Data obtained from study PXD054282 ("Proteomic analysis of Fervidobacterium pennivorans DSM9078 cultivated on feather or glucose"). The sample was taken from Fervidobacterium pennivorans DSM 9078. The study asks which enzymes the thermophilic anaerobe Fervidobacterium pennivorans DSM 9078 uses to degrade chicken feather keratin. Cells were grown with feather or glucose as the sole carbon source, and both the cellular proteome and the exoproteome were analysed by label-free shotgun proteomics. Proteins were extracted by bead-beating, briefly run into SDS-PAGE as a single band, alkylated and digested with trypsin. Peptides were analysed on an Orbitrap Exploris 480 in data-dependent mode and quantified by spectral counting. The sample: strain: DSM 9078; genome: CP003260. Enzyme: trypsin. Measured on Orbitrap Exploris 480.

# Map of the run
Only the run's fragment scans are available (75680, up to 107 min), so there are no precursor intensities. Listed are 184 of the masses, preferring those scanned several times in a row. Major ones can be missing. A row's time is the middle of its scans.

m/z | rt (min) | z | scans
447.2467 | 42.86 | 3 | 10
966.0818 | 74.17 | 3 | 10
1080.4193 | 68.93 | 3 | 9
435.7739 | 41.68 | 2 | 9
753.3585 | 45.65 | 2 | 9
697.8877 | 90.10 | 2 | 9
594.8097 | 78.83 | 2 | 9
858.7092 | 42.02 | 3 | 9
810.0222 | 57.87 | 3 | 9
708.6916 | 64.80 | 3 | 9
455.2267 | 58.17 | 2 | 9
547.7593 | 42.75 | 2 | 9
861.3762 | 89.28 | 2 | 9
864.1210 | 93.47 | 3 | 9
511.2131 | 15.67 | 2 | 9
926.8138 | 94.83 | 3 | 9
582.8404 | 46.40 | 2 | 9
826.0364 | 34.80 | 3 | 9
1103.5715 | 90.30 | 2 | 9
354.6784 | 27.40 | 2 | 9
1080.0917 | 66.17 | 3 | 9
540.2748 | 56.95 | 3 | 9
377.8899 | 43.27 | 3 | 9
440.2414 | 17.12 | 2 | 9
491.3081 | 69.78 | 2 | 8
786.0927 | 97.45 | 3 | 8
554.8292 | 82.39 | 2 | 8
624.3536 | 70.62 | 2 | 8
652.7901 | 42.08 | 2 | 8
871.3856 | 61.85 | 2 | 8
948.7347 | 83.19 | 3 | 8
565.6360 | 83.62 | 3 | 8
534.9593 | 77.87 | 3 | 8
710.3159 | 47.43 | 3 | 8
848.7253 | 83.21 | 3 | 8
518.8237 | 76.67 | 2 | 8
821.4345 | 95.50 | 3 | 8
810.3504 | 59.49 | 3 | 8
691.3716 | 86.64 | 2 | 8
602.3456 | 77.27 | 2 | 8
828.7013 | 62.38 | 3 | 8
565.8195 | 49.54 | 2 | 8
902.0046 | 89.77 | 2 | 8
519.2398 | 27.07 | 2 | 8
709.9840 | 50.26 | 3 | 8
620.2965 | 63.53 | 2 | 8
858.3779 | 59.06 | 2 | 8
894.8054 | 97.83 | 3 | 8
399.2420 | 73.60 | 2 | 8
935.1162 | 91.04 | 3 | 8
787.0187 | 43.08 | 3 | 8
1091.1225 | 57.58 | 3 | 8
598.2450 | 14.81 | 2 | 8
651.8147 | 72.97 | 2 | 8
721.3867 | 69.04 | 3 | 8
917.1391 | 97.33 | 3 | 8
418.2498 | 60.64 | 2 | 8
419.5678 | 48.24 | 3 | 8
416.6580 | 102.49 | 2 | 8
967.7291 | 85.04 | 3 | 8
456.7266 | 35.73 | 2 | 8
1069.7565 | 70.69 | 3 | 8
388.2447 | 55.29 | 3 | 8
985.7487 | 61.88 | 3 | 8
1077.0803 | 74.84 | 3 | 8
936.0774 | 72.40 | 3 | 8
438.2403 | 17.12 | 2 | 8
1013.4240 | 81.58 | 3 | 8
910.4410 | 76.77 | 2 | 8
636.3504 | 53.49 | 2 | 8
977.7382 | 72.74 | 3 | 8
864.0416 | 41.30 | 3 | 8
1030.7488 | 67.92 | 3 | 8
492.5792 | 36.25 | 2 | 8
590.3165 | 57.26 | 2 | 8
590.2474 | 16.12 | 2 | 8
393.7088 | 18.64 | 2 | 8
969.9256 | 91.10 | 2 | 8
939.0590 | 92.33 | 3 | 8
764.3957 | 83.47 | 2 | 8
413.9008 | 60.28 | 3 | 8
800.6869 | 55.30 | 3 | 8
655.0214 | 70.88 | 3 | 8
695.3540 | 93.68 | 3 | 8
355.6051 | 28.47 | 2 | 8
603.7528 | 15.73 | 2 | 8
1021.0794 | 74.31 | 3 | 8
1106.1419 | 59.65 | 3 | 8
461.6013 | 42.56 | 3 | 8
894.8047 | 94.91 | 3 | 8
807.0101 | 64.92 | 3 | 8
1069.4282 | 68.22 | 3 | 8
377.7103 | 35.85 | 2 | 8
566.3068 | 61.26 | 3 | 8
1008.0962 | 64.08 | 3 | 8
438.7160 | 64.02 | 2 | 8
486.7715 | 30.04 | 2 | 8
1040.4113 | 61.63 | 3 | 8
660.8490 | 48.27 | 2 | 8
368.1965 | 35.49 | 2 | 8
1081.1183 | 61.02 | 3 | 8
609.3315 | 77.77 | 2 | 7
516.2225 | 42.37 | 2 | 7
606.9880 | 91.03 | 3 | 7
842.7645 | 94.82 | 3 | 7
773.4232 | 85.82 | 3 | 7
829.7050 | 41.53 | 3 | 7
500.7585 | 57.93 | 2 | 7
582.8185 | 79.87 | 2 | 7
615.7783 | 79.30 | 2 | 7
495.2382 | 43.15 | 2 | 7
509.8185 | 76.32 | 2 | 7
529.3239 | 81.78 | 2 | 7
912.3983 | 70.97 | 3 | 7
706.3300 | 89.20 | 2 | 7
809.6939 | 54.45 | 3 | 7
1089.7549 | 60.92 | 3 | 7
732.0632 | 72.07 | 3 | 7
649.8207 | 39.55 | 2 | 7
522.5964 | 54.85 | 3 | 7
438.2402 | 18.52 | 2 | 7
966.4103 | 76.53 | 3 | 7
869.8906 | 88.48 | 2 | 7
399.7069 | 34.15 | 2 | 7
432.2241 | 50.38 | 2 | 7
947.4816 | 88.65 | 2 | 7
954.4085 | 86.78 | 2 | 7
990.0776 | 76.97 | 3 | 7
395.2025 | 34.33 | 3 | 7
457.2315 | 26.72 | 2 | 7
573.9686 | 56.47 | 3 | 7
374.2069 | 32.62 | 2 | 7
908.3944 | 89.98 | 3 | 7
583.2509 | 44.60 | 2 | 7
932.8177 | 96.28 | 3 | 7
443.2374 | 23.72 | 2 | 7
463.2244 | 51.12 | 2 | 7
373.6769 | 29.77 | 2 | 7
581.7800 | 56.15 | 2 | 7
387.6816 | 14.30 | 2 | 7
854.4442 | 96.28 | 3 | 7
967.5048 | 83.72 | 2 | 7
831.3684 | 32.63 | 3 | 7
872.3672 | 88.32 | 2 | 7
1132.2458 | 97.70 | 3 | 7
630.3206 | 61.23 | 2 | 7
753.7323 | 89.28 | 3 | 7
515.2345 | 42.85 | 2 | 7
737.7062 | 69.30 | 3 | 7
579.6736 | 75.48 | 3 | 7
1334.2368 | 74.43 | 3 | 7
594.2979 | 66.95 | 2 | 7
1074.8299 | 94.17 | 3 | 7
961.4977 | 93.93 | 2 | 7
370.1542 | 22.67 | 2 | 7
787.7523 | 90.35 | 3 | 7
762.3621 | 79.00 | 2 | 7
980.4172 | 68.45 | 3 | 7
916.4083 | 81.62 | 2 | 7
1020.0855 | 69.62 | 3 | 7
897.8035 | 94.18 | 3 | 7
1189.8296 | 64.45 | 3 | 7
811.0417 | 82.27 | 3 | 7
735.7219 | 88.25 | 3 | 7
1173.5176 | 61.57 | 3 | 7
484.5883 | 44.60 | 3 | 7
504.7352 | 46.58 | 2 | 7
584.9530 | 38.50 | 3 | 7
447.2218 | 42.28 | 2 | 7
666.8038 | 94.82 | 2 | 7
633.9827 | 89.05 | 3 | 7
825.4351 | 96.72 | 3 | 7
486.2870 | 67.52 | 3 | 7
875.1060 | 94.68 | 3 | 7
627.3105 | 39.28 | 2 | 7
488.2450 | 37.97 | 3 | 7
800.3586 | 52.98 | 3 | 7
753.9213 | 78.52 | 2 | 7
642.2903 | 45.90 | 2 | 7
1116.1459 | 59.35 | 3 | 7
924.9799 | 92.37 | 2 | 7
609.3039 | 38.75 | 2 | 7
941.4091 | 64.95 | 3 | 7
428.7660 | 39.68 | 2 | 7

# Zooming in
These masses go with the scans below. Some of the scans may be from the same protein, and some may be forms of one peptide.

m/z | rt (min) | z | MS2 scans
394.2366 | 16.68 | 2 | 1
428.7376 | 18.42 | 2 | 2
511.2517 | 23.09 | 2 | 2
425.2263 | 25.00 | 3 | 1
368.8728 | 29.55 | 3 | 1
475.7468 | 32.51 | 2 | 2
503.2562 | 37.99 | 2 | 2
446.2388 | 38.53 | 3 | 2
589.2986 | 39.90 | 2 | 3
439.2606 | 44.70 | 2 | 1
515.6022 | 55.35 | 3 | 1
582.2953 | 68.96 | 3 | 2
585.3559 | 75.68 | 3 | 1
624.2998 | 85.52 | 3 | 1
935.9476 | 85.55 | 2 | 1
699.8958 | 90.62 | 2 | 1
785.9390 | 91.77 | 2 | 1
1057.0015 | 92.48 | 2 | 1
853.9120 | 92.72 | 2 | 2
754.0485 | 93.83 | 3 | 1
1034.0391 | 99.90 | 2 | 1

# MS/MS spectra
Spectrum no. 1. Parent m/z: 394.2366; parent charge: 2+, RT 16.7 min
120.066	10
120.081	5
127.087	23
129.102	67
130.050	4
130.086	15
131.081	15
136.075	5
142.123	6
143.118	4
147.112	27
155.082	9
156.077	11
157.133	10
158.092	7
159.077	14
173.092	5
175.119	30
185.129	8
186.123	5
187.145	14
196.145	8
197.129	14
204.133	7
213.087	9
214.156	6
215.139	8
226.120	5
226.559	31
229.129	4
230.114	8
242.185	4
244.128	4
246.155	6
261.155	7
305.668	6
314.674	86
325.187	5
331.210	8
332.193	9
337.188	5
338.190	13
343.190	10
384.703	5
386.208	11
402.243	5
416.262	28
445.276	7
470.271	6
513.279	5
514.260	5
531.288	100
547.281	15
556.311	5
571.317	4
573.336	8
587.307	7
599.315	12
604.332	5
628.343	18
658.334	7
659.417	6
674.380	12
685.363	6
Sequence: ITQLANK (98%)
Source protein: Fe-dependent oxidoreductase, alcohol dehydrogenase (Ferpe_1959, H9UER4)
Ion assignments: y1 = 147.112, y2 = 261.155, y3 = 332.193, y4 = 445.276, y5 = 573.336, y6 = 674.380, b2 = 215.139, y1-18 = 129.102, y1-17 = 130.086, y2-17 = 244.128, y5-17 = 556.311, b2-18 = 197.129, b3-18 = 325.187, a2 = 187.145
Probably co-isolated: TGPDGIAR (2+), giving b2 = 159.077, y1 = 175.119, y2 = 246.155, y4 = 416.262, y5 = 531.288, y6 = 628.343, y7 = 685.363

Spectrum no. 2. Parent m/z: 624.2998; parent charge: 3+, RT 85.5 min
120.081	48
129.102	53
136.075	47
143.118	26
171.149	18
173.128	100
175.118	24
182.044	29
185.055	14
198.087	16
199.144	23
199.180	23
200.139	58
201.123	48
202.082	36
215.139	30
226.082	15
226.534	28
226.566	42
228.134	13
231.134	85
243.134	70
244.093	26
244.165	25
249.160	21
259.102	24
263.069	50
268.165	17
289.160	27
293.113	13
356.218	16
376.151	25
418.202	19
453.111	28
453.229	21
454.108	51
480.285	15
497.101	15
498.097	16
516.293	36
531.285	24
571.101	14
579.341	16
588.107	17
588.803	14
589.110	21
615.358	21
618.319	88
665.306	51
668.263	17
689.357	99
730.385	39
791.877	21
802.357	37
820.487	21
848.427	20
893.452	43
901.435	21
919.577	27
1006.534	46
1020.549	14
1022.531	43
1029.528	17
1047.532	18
Sequence: DM[Oxidation]IYELSSNLASLENR (99%)
Source protein: Uncharacterized protein (Ferpe_1377, H9UD60)
Ion assignments: y1 = 175.118, y2 = 289.160, y3 = 418.202, y4 = 531.285, y5 = 618.319, y6 = 689.357, b2 = 263.069, b3 = 376.151, b5 = 668.263, Imm-Y = 136.075

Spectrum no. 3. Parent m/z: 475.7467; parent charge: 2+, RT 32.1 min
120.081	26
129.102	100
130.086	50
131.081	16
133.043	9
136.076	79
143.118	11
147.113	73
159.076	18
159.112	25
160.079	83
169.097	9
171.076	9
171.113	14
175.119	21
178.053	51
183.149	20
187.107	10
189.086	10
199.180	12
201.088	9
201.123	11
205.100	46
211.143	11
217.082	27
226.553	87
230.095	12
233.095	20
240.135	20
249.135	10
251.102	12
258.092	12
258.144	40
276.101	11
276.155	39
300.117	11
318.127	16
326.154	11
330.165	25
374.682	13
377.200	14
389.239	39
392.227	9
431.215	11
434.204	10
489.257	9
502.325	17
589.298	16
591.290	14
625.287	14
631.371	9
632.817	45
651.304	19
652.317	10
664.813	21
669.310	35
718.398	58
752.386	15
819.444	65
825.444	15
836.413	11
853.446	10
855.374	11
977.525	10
Sequence: MTSEILEK (99%)
Source protein: Transcriptional regulator, contains C-terminal CBS domains (Ferpe_0932, H9UC00)
Ion assignments: y1 = 147.113, y2 = 276.155, y3 = 389.239, y4 = 502.325, y5 = 631.371, y6 = 718.398, y7 = 819.444, b2 = 233.095, y1-18 = 129.102, y1-17 = 130.086, y2-18 = 258.144, a2 = 205.100, internal TSE-18 = 300.117, internal TSE = 318.127, internal SEI = 330.165, internal TSEI = 431.215

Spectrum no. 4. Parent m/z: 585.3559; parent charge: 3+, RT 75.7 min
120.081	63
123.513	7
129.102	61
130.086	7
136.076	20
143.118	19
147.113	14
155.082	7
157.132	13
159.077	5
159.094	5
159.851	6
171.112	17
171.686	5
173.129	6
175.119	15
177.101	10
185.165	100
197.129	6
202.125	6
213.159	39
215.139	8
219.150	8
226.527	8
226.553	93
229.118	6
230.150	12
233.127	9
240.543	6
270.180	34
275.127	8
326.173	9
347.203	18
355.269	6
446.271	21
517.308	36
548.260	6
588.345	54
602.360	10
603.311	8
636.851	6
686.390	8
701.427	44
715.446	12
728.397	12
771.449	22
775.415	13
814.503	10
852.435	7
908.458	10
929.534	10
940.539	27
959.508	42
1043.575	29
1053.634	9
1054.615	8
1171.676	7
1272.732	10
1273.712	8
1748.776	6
Sequence: LVGIVTKNDILAAVATR (99%)
Source protein: Transcriptional regulator, contains C-terminal CBS domains (Ferpe_0932, H9UC00)
Ion assignments: y1 = 175.119, y3 = 347.203, y4 = 446.271, y5 = 517.308, y6 = 588.345, y7 = 701.427, y8 = 814.503, y9 = 929.534, y10 = 1043.575, y11 = 1171.676, y12 = 1272.732, y13(2+) = 686.390, y15(2+) = 771.449, b2 = 213.159, b3 = 270.180, b9 = 940.539, b10 = 1053.634, a2 = 185.165, internal GI-28 = 143.118, internal GI = 171.112, internal DI = 229.118, internal TK = 230.150

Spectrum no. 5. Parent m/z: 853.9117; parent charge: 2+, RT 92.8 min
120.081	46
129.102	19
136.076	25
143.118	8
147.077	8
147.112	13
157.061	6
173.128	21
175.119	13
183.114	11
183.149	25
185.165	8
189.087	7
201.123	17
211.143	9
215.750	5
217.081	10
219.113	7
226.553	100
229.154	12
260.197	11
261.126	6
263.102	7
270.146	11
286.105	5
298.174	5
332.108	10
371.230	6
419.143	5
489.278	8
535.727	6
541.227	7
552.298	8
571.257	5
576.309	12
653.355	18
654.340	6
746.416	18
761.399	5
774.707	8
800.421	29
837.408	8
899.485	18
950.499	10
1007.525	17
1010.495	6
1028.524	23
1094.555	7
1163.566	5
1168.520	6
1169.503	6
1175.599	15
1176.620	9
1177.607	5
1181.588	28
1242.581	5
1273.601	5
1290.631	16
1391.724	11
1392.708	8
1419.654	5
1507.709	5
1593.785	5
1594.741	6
Sequence: LSSEDFEVFTYELK (99%)
Source protein: Uncharacterized protein (Ferpe_1377, H9UD60)
Ion assignments: y1 = 147.112, y2 = 260.197, y4 = 552.298, y5 = 653.355, y6 = 800.421, y7 = 899.485, y8 = 1028.524, y9 = 1175.599, y10 = 1290.631, y11 = 1419.654, b2 = 201.123, y1-18 = 129.102, y3-18 = 371.230, y10-17 = 1273.601, b2-18 = 183.114, b3-18 = 270.146, a2 = 173.128, internal SED = 332.108, internal SSED = 419.143, internal FTYE = 541.227, Imm-F = 120.081, Imm-Y = 136.076

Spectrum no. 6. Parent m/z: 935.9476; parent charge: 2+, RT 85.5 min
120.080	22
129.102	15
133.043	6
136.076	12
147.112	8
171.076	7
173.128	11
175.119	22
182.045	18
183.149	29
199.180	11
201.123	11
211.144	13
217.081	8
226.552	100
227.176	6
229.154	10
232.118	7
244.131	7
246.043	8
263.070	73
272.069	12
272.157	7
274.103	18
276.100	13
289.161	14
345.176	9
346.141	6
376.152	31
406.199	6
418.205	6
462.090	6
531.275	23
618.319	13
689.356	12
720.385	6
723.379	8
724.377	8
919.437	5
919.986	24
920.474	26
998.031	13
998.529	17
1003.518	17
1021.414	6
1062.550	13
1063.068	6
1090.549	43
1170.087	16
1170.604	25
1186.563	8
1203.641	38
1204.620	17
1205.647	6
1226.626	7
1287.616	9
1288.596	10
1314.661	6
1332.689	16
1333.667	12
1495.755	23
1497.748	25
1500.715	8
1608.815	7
Same neutral mass as scan 2, in a different charge state and at about the same time. The peaks in common include that scan's b2, b3, y1, y2, y3, y5 and y6.
Sequence: DM[Oxidation]IYELSSNLASLENR (99%)
Source protein: Uncharacterized protein (Ferpe_1377, H9UD60)
Ion assignments: y1 = 175.119, y2 = 289.161, y3 = 418.205, y5 = 618.319, y6 = 689.356, y9 = 1003.518, y10 = 1090.549, y11 = 1203.641, y12 = 1332.689, y13 = 1495.755, y14 = 1608.815, b2 = 263.070, b3 = 376.152, y12-18 = 1314.661, internal IYE = 406.199, Imm-Y = 136.076

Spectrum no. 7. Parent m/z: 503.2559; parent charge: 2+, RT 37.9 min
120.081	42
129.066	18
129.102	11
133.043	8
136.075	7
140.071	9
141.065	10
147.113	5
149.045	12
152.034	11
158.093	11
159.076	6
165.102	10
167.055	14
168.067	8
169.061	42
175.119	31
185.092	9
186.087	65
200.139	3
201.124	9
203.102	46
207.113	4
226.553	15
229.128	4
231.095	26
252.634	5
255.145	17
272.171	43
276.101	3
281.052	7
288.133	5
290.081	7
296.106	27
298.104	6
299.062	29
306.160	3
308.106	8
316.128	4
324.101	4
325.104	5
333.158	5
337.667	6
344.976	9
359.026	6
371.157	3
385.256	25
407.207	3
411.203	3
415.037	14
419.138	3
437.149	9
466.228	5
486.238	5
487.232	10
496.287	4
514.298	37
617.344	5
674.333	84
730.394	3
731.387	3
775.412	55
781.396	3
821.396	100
Sequence: TETGLPTMR (99%)
Source protein: Uncharacterized protein (Ferpe_1377, H9UD60)
Ion assignments: y1 = 175.119, y2 = 306.160, y3 = 407.207, y4(2+) = 252.634, y5 = 617.344, y7 = 775.412, b2 = 231.095, y1-17 = 158.093, y4-17 = 487.232, b4-18 = 371.157, a2 = 203.102

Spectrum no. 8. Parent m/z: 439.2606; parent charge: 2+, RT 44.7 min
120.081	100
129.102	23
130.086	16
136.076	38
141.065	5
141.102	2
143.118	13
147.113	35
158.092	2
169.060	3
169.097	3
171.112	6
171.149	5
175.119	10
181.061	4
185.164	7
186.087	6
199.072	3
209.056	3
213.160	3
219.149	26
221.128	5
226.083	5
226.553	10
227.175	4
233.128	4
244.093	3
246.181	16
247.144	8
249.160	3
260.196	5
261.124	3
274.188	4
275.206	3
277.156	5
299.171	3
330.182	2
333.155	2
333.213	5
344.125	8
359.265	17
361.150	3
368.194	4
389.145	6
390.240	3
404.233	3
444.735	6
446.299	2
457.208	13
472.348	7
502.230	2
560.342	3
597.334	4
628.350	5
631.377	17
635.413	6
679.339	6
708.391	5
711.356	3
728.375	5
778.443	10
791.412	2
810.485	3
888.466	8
Sequence: VFANISVK (99%)
Source protein: Transcriptional regulator, contains C-terminal CBS domains (Ferpe_0932, H9UC00)
Ion assignments: y1 = 147.113, y2 = 246.181, y3 = 333.213, y4 = 446.299, y5 = 560.342, y6 = 631.377, y7 = 778.443, b2 = 247.144, y1-18 = 129.102, y1-17 = 130.086, a2 = 219.149, internal AN-28 = 158.092, internal AN = 186.087, internal ANI = 299.171, internal FAN = 333.155, Imm-F = 120.081

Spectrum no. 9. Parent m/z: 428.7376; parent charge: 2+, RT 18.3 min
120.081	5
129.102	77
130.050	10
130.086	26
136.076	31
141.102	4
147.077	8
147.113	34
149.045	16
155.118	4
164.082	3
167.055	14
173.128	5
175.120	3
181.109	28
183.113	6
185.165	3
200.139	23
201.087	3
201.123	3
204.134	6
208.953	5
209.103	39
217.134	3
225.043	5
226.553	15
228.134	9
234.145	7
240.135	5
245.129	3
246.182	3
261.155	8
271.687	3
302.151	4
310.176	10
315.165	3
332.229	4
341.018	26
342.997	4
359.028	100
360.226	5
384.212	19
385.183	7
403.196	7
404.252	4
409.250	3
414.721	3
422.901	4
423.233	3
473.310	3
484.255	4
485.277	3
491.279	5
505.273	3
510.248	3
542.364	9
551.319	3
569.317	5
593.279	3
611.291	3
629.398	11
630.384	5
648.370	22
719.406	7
Sequence: HAPFGTVK (99%)
Source protein: Fe-dependent oxidoreductase, alcohol dehydrogenase (Ferpe_1959, H9UER4)
Ion assignments: y1 = 147.113, y2 = 246.182, y4 = 404.252, y5 = 551.319, y6 = 648.370, y7 = 719.406, b2 = 209.103, b5 = 510.248, b6 = 611.291, y1-18 = 129.102, y1-17 = 130.086, b6-18 = 593.279, a2 = 181.109, internal PFG = 302.151, internal PFGT = 403.196, Imm-F = 120.081
Probably co-isolated: NLSPLKGK (2+), giving y2 = 204.134, b2 = 228.134, b3 = 315.165, y3 = 332.229, y5 = 542.364, y6 = 629.398

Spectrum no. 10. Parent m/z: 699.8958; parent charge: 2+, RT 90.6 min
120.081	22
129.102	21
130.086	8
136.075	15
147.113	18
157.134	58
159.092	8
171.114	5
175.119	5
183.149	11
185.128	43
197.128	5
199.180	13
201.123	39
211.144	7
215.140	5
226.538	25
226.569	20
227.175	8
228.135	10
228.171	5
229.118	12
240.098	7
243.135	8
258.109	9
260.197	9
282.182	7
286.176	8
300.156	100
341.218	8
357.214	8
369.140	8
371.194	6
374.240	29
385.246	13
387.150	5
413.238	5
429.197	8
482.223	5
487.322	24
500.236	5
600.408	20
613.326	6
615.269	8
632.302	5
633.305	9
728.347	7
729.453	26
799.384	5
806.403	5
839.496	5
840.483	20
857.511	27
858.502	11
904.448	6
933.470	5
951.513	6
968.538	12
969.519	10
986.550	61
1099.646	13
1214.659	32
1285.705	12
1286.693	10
Sequence: LADIEQELLNLK (99%)
Source protein: Uncharacterized protein (Ferpe_1377, H9UD60)
Ion assignments: y1 = 147.113, y2 = 260.197, y3 = 374.240, y4 = 487.322, y5 = 600.408, y6 = 729.453, y7 = 857.511, y8 = 986.550, y9 = 1099.646, y10 = 1214.659, y11 = 1285.705, b2 = 185.128, b3 = 300.156, b4 = 413.238, b7 = 799.384, y1-18 = 129.102, y1-17 = 130.086, y3-17 = 357.214, y7-18 = 839.496, y7-17 = 840.483, y8-18 = 968.538, y8-17 = 969.519, a2 = 157.134, a4 = 385.246, internal LL-28 = 199.180, internal DI-28 = 201.123, internal IE-28 = 215.140, internal LL = 227.175, internal LN = 228.135, internal DI = 229.118, internal EQ-18 = 240.098, internal IE = 243.135, internal EQ = 258.109, internal LLN = 341.218, internal EQE-18 = 369.140, internal IEQ = 371.194, internal EQE = 387.150, internal ADIE = 429.197, internal IEQE = 500.236

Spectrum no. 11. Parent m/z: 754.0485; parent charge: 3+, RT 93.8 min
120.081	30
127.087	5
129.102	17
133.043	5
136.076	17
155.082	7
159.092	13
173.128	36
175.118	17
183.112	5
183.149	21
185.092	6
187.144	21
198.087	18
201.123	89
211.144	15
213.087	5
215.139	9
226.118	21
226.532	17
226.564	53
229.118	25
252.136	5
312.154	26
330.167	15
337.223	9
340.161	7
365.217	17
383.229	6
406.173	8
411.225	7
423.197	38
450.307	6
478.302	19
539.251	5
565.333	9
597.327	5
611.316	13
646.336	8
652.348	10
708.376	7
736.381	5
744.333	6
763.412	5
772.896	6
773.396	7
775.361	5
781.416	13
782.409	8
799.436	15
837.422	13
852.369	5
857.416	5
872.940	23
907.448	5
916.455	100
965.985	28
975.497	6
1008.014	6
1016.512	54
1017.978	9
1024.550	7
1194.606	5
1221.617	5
Sequence: DITVSAEELQTIEEELRER (90%)
Source protein: Uncharacterized protein (Ferpe_1377, H9UD60)
Ion assignments: y1 = 175.118, y11(2+) = 708.376, y12(2+) = 772.896, y13(2+) = 837.422, y14(2+) = 872.940, y15(2+) = 916.455, y16(2+) = 965.985, y17(2+) = 1016.512, b2 = 229.118, b3 = 330.167, y15-18(2+) = 907.448, b3-18 = 312.154, b4-18 = 411.225, a2 = 201.123, internal IT-28 = 187.144, internal IT = 215.139, y12(2+) isotope = 773.396

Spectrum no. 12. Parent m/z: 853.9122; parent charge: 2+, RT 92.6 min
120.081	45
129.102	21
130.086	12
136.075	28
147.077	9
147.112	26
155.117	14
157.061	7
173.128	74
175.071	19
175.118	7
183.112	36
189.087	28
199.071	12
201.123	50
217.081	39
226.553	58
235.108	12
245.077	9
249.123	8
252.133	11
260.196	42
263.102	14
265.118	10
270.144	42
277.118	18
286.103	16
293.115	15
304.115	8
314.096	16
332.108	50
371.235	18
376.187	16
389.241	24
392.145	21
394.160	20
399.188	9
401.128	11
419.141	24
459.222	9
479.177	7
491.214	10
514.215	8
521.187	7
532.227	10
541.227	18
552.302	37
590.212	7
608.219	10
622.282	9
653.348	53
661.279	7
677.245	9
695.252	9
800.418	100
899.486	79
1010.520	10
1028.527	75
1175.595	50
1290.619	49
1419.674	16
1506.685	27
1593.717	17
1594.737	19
The same precursor as scan 5 and at about the same time. Shared peaks include scan 5's y4, y5, y6, y7, y8, y9, y10 and y11.
Sequence: LSSEDFEVFTYELK (99%)
Source protein: Uncharacterized protein (Ferpe_1377, H9UD60)
Ion assignments: y1 = 147.112, y2 = 260.196, y3 = 389.241, y4 = 552.302, y5 = 653.348, y6 = 800.418, y7 = 899.486, y8 = 1028.527, y9 = 1175.595, y10 = 1290.619, y11 = 1419.674, y12 = 1506.685, y13 = 1593.717, b2 = 201.123, b5 = 532.227, y1-18 = 129.102, y1-17 = 130.086, y8-18 = 1010.520, b2-18 = 183.112, b3-18 = 270.144, b4-18 = 399.188, b5-18 = 514.215, b6-18 = 661.279, a2 = 173.128, internal SS-28 = 147.077, internal SS-18 = 157.061, internal SS = 175.071, internal SE-28 = 189.087, internal SE-18 = 199.071, internal SE = 217.081, internal DF-28 = 235.108, internal ED = 245.077, internal FT = 249.123, internal DF = 263.102, internal TY = 265.118, internal FE = 277.118, internal SSE-18 = 286.103, internal YE = 293.115, internal SSE = 304.115, internal SED-18 = 314.096, internal SED = 332.108, internal FEV = 376.187, internal EDF = 392.145, internal TYE = 394.160, internal SSED = 419.141, internal SEDF = 479.177, internal DFEV = 491.214, internal EDFE = 521.187, internal FTYE = 541.227, Imm-F = 120.081, Imm-Y = 136.075

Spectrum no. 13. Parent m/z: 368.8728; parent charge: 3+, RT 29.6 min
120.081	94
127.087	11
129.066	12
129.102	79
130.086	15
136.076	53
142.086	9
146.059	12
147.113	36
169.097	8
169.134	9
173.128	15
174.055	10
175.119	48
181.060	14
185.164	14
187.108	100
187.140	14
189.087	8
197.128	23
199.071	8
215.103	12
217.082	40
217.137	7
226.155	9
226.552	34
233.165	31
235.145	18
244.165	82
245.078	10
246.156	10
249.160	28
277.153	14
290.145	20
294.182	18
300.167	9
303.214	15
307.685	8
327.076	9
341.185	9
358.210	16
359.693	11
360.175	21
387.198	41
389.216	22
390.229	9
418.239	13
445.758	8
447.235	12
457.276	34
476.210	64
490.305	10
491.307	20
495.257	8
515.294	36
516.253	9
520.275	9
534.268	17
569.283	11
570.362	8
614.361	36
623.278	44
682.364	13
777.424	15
Sequence: DVIYVKPDR (99%)
Source protein: Transcriptional regulator, contains C-terminal CBS domains (Ferpe_0932, H9UC00)
Ion assignments: y1 = 175.119, y2 = 290.145, y3 = 387.198, y4 = 515.294, y5 = 614.361, y5(2+) = 307.685, y6 = 777.424, y6(2+) = 389.216, y7(2+) = 445.758, b2 = 215.103, a2 = 187.108, Imm-Y = 136.076

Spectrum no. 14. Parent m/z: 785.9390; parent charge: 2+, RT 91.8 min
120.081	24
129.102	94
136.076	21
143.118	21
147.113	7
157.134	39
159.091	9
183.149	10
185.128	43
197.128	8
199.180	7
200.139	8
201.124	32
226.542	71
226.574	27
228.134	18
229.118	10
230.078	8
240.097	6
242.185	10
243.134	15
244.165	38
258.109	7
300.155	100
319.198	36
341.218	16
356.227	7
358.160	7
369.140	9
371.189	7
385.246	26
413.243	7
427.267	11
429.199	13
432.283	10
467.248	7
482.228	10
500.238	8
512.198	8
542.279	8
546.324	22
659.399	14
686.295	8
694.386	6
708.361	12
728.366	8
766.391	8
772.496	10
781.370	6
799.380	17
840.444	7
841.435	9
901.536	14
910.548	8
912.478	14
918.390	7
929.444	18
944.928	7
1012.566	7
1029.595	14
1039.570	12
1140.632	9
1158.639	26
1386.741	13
Against scan 10, the neutral mass is about 172.09 Da heavier. Recurring here: scan 10's b2, b3, b4 and b7. Shifted by that mass: scan 10's y1 to 319.198 (y3 here), y2 to 432.283 (y4 here), y3 to 546.324 (y5 here), y4 to 659.399 (y6 here), y5 to 772.496 (y7 here).
Sequence: LADIEQELLNLKAT (99%)
Source protein: Uncharacterized protein (Ferpe_1377, H9UD60)
Ion assignments: y3 = 319.198, y4 = 432.283, y5 = 546.324, y6 = 659.399, y7 = 772.496, y8 = 901.536, y9 = 1029.595, y10 = 1158.639, y12 = 1386.741, b2 = 185.128, b3 = 300.155, b4 = 413.243, b5 = 542.279, b7 = 799.380, b8 = 912.478, y9-17 = 1012.566, y10-18 = 1140.632, b7-18 = 781.370, a2 = 157.134, a4 = 385.246, internal LLN = 341.218, internal NLK = 356.227, internal DIE = 358.160, internal NLKA = 427.267, internal ADIE = 429.199, internal IEQE = 500.238

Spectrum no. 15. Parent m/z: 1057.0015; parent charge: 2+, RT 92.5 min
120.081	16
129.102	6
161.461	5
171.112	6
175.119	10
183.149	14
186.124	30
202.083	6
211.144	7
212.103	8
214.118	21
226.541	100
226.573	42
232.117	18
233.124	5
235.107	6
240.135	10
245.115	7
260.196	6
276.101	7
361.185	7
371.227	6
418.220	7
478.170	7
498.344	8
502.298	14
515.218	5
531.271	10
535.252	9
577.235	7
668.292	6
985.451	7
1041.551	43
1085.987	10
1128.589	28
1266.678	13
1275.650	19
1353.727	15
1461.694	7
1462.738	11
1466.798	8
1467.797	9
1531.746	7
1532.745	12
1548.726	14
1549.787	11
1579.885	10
Sequence: NVFGM[Oxidation]SGEFSPDDVINQLK (99%)
Source protein: Fe-dependent oxidoreductase, alcohol dehydrogenase (Ferpe_1959, H9UER4)
Ion assignments: y2 = 260.196, y4 = 502.298, y9 = 1041.551, y10 = 1128.589, y11 = 1275.650, y13 = 1461.694, y14 = 1548.726, b2 = 214.118, b3 = 361.185, y1-18 = 129.102, y3-17 = 371.227, y14-17 = 1531.746, a2 = 186.124, Imm-F = 120.081, y14-17 isotope = 1532.745

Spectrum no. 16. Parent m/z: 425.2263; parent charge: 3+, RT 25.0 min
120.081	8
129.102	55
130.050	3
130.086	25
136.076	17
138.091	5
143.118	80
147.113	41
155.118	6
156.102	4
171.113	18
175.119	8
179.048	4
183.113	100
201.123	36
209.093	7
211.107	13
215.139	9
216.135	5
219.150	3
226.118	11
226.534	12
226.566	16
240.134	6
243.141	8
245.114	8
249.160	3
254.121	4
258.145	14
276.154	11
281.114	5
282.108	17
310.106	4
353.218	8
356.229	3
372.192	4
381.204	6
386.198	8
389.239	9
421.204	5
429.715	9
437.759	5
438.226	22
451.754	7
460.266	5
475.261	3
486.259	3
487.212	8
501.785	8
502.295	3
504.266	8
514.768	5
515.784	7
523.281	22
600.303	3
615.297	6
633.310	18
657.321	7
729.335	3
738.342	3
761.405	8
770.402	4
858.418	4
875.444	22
Sequence: EVGINKEDIEK (99%)
Source protein: Fe-dependent oxidoreductase, alcohol dehydrogenase (Ferpe_1959, H9UER4)
Ion assignments: y1 = 147.113, y2 = 276.154, y3 = 389.239, y4 = 504.266, y5 = 633.310, y6 = 761.405, y6(2+) = 381.204, y7 = 875.444, y7(2+) = 438.226, y9(2+) = 523.281, b7 = 770.402, y1-18 = 129.102, y1-17 = 130.086, y4-18 = 486.259, y5-18 = 615.297, y7-17 = 858.418, y7-17(2+) = 429.715, y9-17(2+) = 514.768, b2-18 = 211.107, a2 = 201.123, a3 = 258.145, internal INK = 356.229, internal NKED = 487.212

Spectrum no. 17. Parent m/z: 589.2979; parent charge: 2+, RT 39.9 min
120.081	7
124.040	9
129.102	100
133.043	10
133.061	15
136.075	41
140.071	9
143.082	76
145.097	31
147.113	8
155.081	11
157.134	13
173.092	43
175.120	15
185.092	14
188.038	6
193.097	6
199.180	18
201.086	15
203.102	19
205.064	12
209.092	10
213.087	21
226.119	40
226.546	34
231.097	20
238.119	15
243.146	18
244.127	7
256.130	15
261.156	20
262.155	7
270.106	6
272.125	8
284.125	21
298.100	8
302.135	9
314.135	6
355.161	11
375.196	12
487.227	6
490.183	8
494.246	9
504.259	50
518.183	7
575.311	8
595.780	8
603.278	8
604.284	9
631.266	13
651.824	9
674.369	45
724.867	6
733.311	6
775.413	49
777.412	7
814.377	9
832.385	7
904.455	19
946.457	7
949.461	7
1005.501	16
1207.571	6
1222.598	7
Sequence: ATTETGLPTMR (99%)
Source protein: Uncharacterized protein (Ferpe_1377, H9UD60)
Ion assignments: y1 = 175.120, y4 = 504.259, y6 = 674.369, y7 = 775.413, y8 = 904.455, y9 = 1005.501, b2 = 173.092, y9-18(2+) = 494.246, b2-18 = 155.081, b3-18 = 256.130, a2 = 145.097

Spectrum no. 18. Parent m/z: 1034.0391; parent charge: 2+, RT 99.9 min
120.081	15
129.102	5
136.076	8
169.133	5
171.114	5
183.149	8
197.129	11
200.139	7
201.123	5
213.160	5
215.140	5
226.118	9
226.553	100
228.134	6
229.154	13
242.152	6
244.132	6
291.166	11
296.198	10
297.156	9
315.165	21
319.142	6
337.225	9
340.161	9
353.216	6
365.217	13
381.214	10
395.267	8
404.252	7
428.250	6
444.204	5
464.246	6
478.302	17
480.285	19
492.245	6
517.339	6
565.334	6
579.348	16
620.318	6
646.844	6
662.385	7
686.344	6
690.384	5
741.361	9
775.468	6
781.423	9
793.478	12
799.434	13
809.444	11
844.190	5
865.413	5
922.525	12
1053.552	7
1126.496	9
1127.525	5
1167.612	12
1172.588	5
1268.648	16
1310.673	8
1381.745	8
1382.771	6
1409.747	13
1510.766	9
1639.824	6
Sequence: LSNLEEITNMLYELIGSK (99%)
Source protein: Uncharacterized protein (Ferpe_1377, H9UD60)
Ion assignments: y3 = 291.166, y4 = 404.252, y5 = 517.339, y7 = 809.444, y8 = 922.525, y9 = 1053.552, y10 = 1167.612, y11 = 1268.648, y12 = 1381.745, y13 = 1510.766, y14 = 1639.824, b2 = 201.123, b3 = 315.165, b4 = 428.250, b6 = 686.344, b7 = 799.434, y1-18 = 129.102, b3-18 = 297.156, b7-18 = 781.423, b10-18 = 1127.525, Imm-Y = 136.076

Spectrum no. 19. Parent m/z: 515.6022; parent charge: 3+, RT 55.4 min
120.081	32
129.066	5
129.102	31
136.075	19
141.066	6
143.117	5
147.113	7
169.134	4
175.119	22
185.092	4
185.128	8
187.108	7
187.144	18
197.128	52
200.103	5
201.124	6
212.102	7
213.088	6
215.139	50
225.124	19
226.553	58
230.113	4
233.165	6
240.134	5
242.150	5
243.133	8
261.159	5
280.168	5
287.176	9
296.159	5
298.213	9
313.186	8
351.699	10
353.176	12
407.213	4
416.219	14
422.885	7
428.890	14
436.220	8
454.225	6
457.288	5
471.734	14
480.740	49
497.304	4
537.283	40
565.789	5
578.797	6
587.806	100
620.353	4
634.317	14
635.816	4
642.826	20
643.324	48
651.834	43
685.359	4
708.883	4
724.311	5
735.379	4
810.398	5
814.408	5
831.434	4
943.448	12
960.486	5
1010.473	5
Sequence: ELQTIEEELRER (99%)
Source protein: Uncharacterized protein (Ferpe_1377, H9UD60)
Ion assignments: y1 = 175.119, y4(2+) = 287.176, y5(2+) = 351.699, y6 = 831.434, y6(2+) = 416.219, y7(2+) = 480.740, y8(2+) = 537.283, y9(2+) = 587.806, y10(2+) = 651.834, b2 = 243.133, y5-17 = 685.359, y6-17 = 814.408, y6-18(2+) = 407.213, y7-17 = 943.448, y7-18(2+) = 471.734, y9-18(2+) = 578.797, y10-18(2+) = 642.826, y10-17(2+) = 643.324, b2-18 = 225.124, b4-18 = 454.225, a2 = 215.139, internal QT-18 = 212.102, internal QT = 230.113, internal LQ = 242.150

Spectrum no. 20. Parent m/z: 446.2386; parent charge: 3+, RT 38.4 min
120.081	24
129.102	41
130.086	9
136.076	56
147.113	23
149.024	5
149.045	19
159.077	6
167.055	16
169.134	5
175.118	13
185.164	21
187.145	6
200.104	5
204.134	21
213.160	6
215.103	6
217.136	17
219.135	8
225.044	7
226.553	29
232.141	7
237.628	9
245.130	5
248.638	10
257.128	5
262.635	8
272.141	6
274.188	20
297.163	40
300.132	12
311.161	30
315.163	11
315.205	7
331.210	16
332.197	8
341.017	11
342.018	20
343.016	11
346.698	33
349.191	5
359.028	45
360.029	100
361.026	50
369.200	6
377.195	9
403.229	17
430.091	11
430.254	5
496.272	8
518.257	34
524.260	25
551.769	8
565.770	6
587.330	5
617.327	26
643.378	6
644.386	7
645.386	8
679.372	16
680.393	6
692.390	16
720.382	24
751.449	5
Sequence: YGRFPVVDAQGK (99%)
Source protein: Transcriptional regulator, contains C-terminal CBS domains (Ferpe_0932, H9UC00)
Ion assignments: y1 = 147.113, y2 = 204.134, y3 = 332.197, y4 = 403.229, y5 = 518.257, y6 = 617.327, y11(2+) = 587.330, b3 = 377.195, b4 = 524.260, b4(2+) = 262.635, b5(2+) = 311.161, b6 = 720.382, y1-18 = 129.102, y1-17 = 130.086, y3-17 = 315.163, a6 = 692.390, Imm-F = 120.081, Imm-Y = 136.076

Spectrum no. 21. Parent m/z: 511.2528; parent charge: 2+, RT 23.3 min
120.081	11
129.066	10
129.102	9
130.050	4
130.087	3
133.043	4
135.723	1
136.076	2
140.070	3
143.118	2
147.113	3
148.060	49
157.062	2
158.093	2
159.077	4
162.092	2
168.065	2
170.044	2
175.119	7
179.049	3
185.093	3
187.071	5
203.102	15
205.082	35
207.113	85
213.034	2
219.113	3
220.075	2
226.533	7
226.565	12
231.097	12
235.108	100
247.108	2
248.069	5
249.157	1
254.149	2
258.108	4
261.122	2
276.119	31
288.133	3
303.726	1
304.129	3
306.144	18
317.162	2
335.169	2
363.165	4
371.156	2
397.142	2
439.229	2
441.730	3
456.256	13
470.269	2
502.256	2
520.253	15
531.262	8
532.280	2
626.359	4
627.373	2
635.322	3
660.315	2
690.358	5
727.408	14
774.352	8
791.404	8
Against scan 7, the neutral mass is about 15.99 Da heavier. The peaks in common include scan 7's b2 and y1. Moved by the same mass: that scan's y7 to 791.404.
Sequence: TETGLPTM[Oxidation]R (65%); else other (35%)
Source protein: Uncharacterized protein (Ferpe_1377, H9UD60), if the peptide is right
Ion assignments: y1 = 175.119, y4 = 520.253, y6 = 690.358, y7 = 791.404, b2 = 231.097, y1-17 = 158.093, y4-64 = 456.256, y6-64 = 626.359, y7-64 = 727.408, b4-18 = 371.156, a2 = 203.102

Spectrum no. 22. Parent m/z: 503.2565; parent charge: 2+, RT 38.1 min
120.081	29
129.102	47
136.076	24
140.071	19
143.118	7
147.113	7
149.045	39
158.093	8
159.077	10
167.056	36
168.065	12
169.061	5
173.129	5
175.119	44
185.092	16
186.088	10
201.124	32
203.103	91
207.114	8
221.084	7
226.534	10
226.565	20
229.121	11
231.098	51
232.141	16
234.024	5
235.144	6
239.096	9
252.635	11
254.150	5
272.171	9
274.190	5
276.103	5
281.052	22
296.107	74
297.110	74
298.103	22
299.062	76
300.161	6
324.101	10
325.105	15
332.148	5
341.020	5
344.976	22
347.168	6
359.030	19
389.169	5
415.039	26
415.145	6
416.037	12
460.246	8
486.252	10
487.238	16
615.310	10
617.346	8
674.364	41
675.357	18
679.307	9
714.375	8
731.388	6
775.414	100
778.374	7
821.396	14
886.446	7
Same precursor as scan 7 and at about the same time. Recurring here: scan 7's b2, y1, y4(2+), y5 and y7.
Sequence: TETGLPTMR (99%)
Source protein: Uncharacterized protein (Ferpe_1377, H9UD60)
Ion assignments: y1 = 175.119, y4(2+) = 252.635, y5 = 617.346, y6 = 674.364, y7 = 775.414, b2 = 231.098, b3 = 332.148, b4 = 389.169, y1-17 = 158.093, y4-18 = 486.252, y4-17 = 487.238, y8-18 = 886.446, a2 = 203.103

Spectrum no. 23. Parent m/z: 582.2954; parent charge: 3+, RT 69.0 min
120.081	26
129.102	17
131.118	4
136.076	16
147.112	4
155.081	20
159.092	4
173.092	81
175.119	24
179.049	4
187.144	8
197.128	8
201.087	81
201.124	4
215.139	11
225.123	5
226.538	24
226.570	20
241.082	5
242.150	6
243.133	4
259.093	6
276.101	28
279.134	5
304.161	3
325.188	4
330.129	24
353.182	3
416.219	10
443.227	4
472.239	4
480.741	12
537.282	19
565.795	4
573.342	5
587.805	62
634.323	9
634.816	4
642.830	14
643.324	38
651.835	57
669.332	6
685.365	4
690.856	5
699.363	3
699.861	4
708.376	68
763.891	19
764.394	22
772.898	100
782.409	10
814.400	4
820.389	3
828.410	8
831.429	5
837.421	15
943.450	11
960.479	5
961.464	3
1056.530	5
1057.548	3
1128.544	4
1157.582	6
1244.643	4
Against scan 19, the neutral mass is about 200.08 Da heavier. The peaks in common include scan 19's y1, y6, y6(2+), y7(2+), y8(2+), y9(2+) and y10(2+).
Sequence: AEELQTIEEELRER (99%)
Source protein: Uncharacterized protein (Ferpe_1377, H9UD60)
Ion assignments: y1 = 175.119, y2 = 304.161, y4 = 573.342, y6 = 831.429, y6(2+) = 416.219, y7 = 960.479, y7(2+) = 480.741, y8(2+) = 537.282, y9(2+) = 587.805, y10(2+) = 651.835, y11(2+) = 708.376, y12(2+) = 772.898, y13(2+) = 837.421, b2 = 201.087, b3 = 330.129, y5-17 = 685.365, y6-17 = 814.400, y7-17 = 943.450, y8-17 = 1056.530, y9-17 = 1157.582, y10-18(2+) = 642.830, y10-17(2+) = 643.324, y11-17(2+) = 699.861, y12-18(2+) = 763.891, y13-18(2+) = 828.410, a2 = 173.092, internal TI-28 = 187.144, internal TI-18 = 197.128, internal TI = 215.139, internal EL-18 = 225.123, internal EE-18 = 241.082, internal LQ = 242.150, internal EL = 243.133, internal EE = 259.093, internal ELQT = 472.239, y12-18(2+) isotope = 764.394

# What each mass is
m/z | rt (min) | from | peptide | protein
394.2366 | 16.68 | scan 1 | ITQLANK | Fe-dependent oxidoreductase, alcohol dehydrogenase (H9UER4)
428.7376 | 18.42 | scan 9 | HAPFGTVK | Fe-dependent oxidoreductase, alcohol dehydrogenase (H9UER4)
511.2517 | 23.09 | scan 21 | TETGLPTM[Oxidation]R (uncertain) | Uncharacterized protein (H9UD60), if the peptide is right
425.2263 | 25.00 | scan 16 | EVGINKEDIEK | Fe-dependent oxidoreductase, alcohol dehydrogenase (H9UER4)
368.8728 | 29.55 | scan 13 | DVIYVKPDR | Transcriptional regulator, contains C-terminal CBS domains (H9UC00)
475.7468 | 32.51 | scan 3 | MTSEILEK | Transcriptional regulator, contains C-terminal CBS domains (H9UC00)
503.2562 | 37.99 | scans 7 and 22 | TETGLPTMR | Uncharacterized protein (H9UD60)
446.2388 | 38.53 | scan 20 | YGRFPVVDAQGK | Transcriptional regulator, contains C-terminal CBS domains (H9UC00)
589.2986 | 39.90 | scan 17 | ATTETGLPTMR | Uncharacterized protein (H9UD60)
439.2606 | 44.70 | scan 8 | VFANISVK | Transcriptional regulator, contains C-terminal CBS domains (H9UC00)
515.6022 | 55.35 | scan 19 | ELQTIEEELRER | Uncharacterized protein (H9UD60)
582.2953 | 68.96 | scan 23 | AEELQTIEEELRER | Uncharacterized protein (H9UD60)
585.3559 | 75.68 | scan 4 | LVGIVTKNDILAAVATR | Transcriptional regulator, contains C-terminal CBS domains (H9UC00)
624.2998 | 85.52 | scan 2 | DM[Oxidation]IYELSSNLASLENR | Uncharacterized protein (H9UD60)
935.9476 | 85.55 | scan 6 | DM[Oxidation]IYELSSNLASLENR | Uncharacterized protein (H9UD60)
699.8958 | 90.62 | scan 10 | LADIEQELLNLK | Uncharacterized protein (H9UD60)
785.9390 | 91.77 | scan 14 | LADIEQELLNLKAT | Uncharacterized protein (H9UD60)
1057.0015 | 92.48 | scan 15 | NVFGM[Oxidation]SGEFSPDDVINQLK | Fe-dependent oxidoreductase, alcohol dehydrogenase (H9UER4)
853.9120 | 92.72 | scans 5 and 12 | LSSEDFEVFTYELK | Uncharacterized protein (H9UD60)
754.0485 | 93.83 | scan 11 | DITVSAEELQTIEEELRER | Uncharacterized protein (H9UD60)
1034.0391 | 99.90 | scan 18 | LSNLEEITNMLYELIGSK | Uncharacterized protein (H9UD60)

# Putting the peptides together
- Scans 1, 9, 15 and 16: 4 peptides of Fe-dependent oxidoreductase, alcohol dehydrogenase (Ferpe_1959, H9UER4). These scans cover residues 312-330 and 344-369 of its 385 residues.
- Scans 2, 5, 6, 7, 10, 11, 12, 14, 17, 18, 19, 22 and 23: 10 peptides of Uncharacterized protein (Ferpe_1377, H9UD60). These scans cover residues 46-96 and 99-137 of its 358 residues. Scan 21 may belong here too.
- Scans 3, 4, 8, 13 and 20: 5 peptides of Transcriptional regulator, contains C-terminal CBS domains (Ferpe_0932, H9UC00). These scans cover residues 1-8, 12-19, 25-33 and 110-138 of its 313 residues.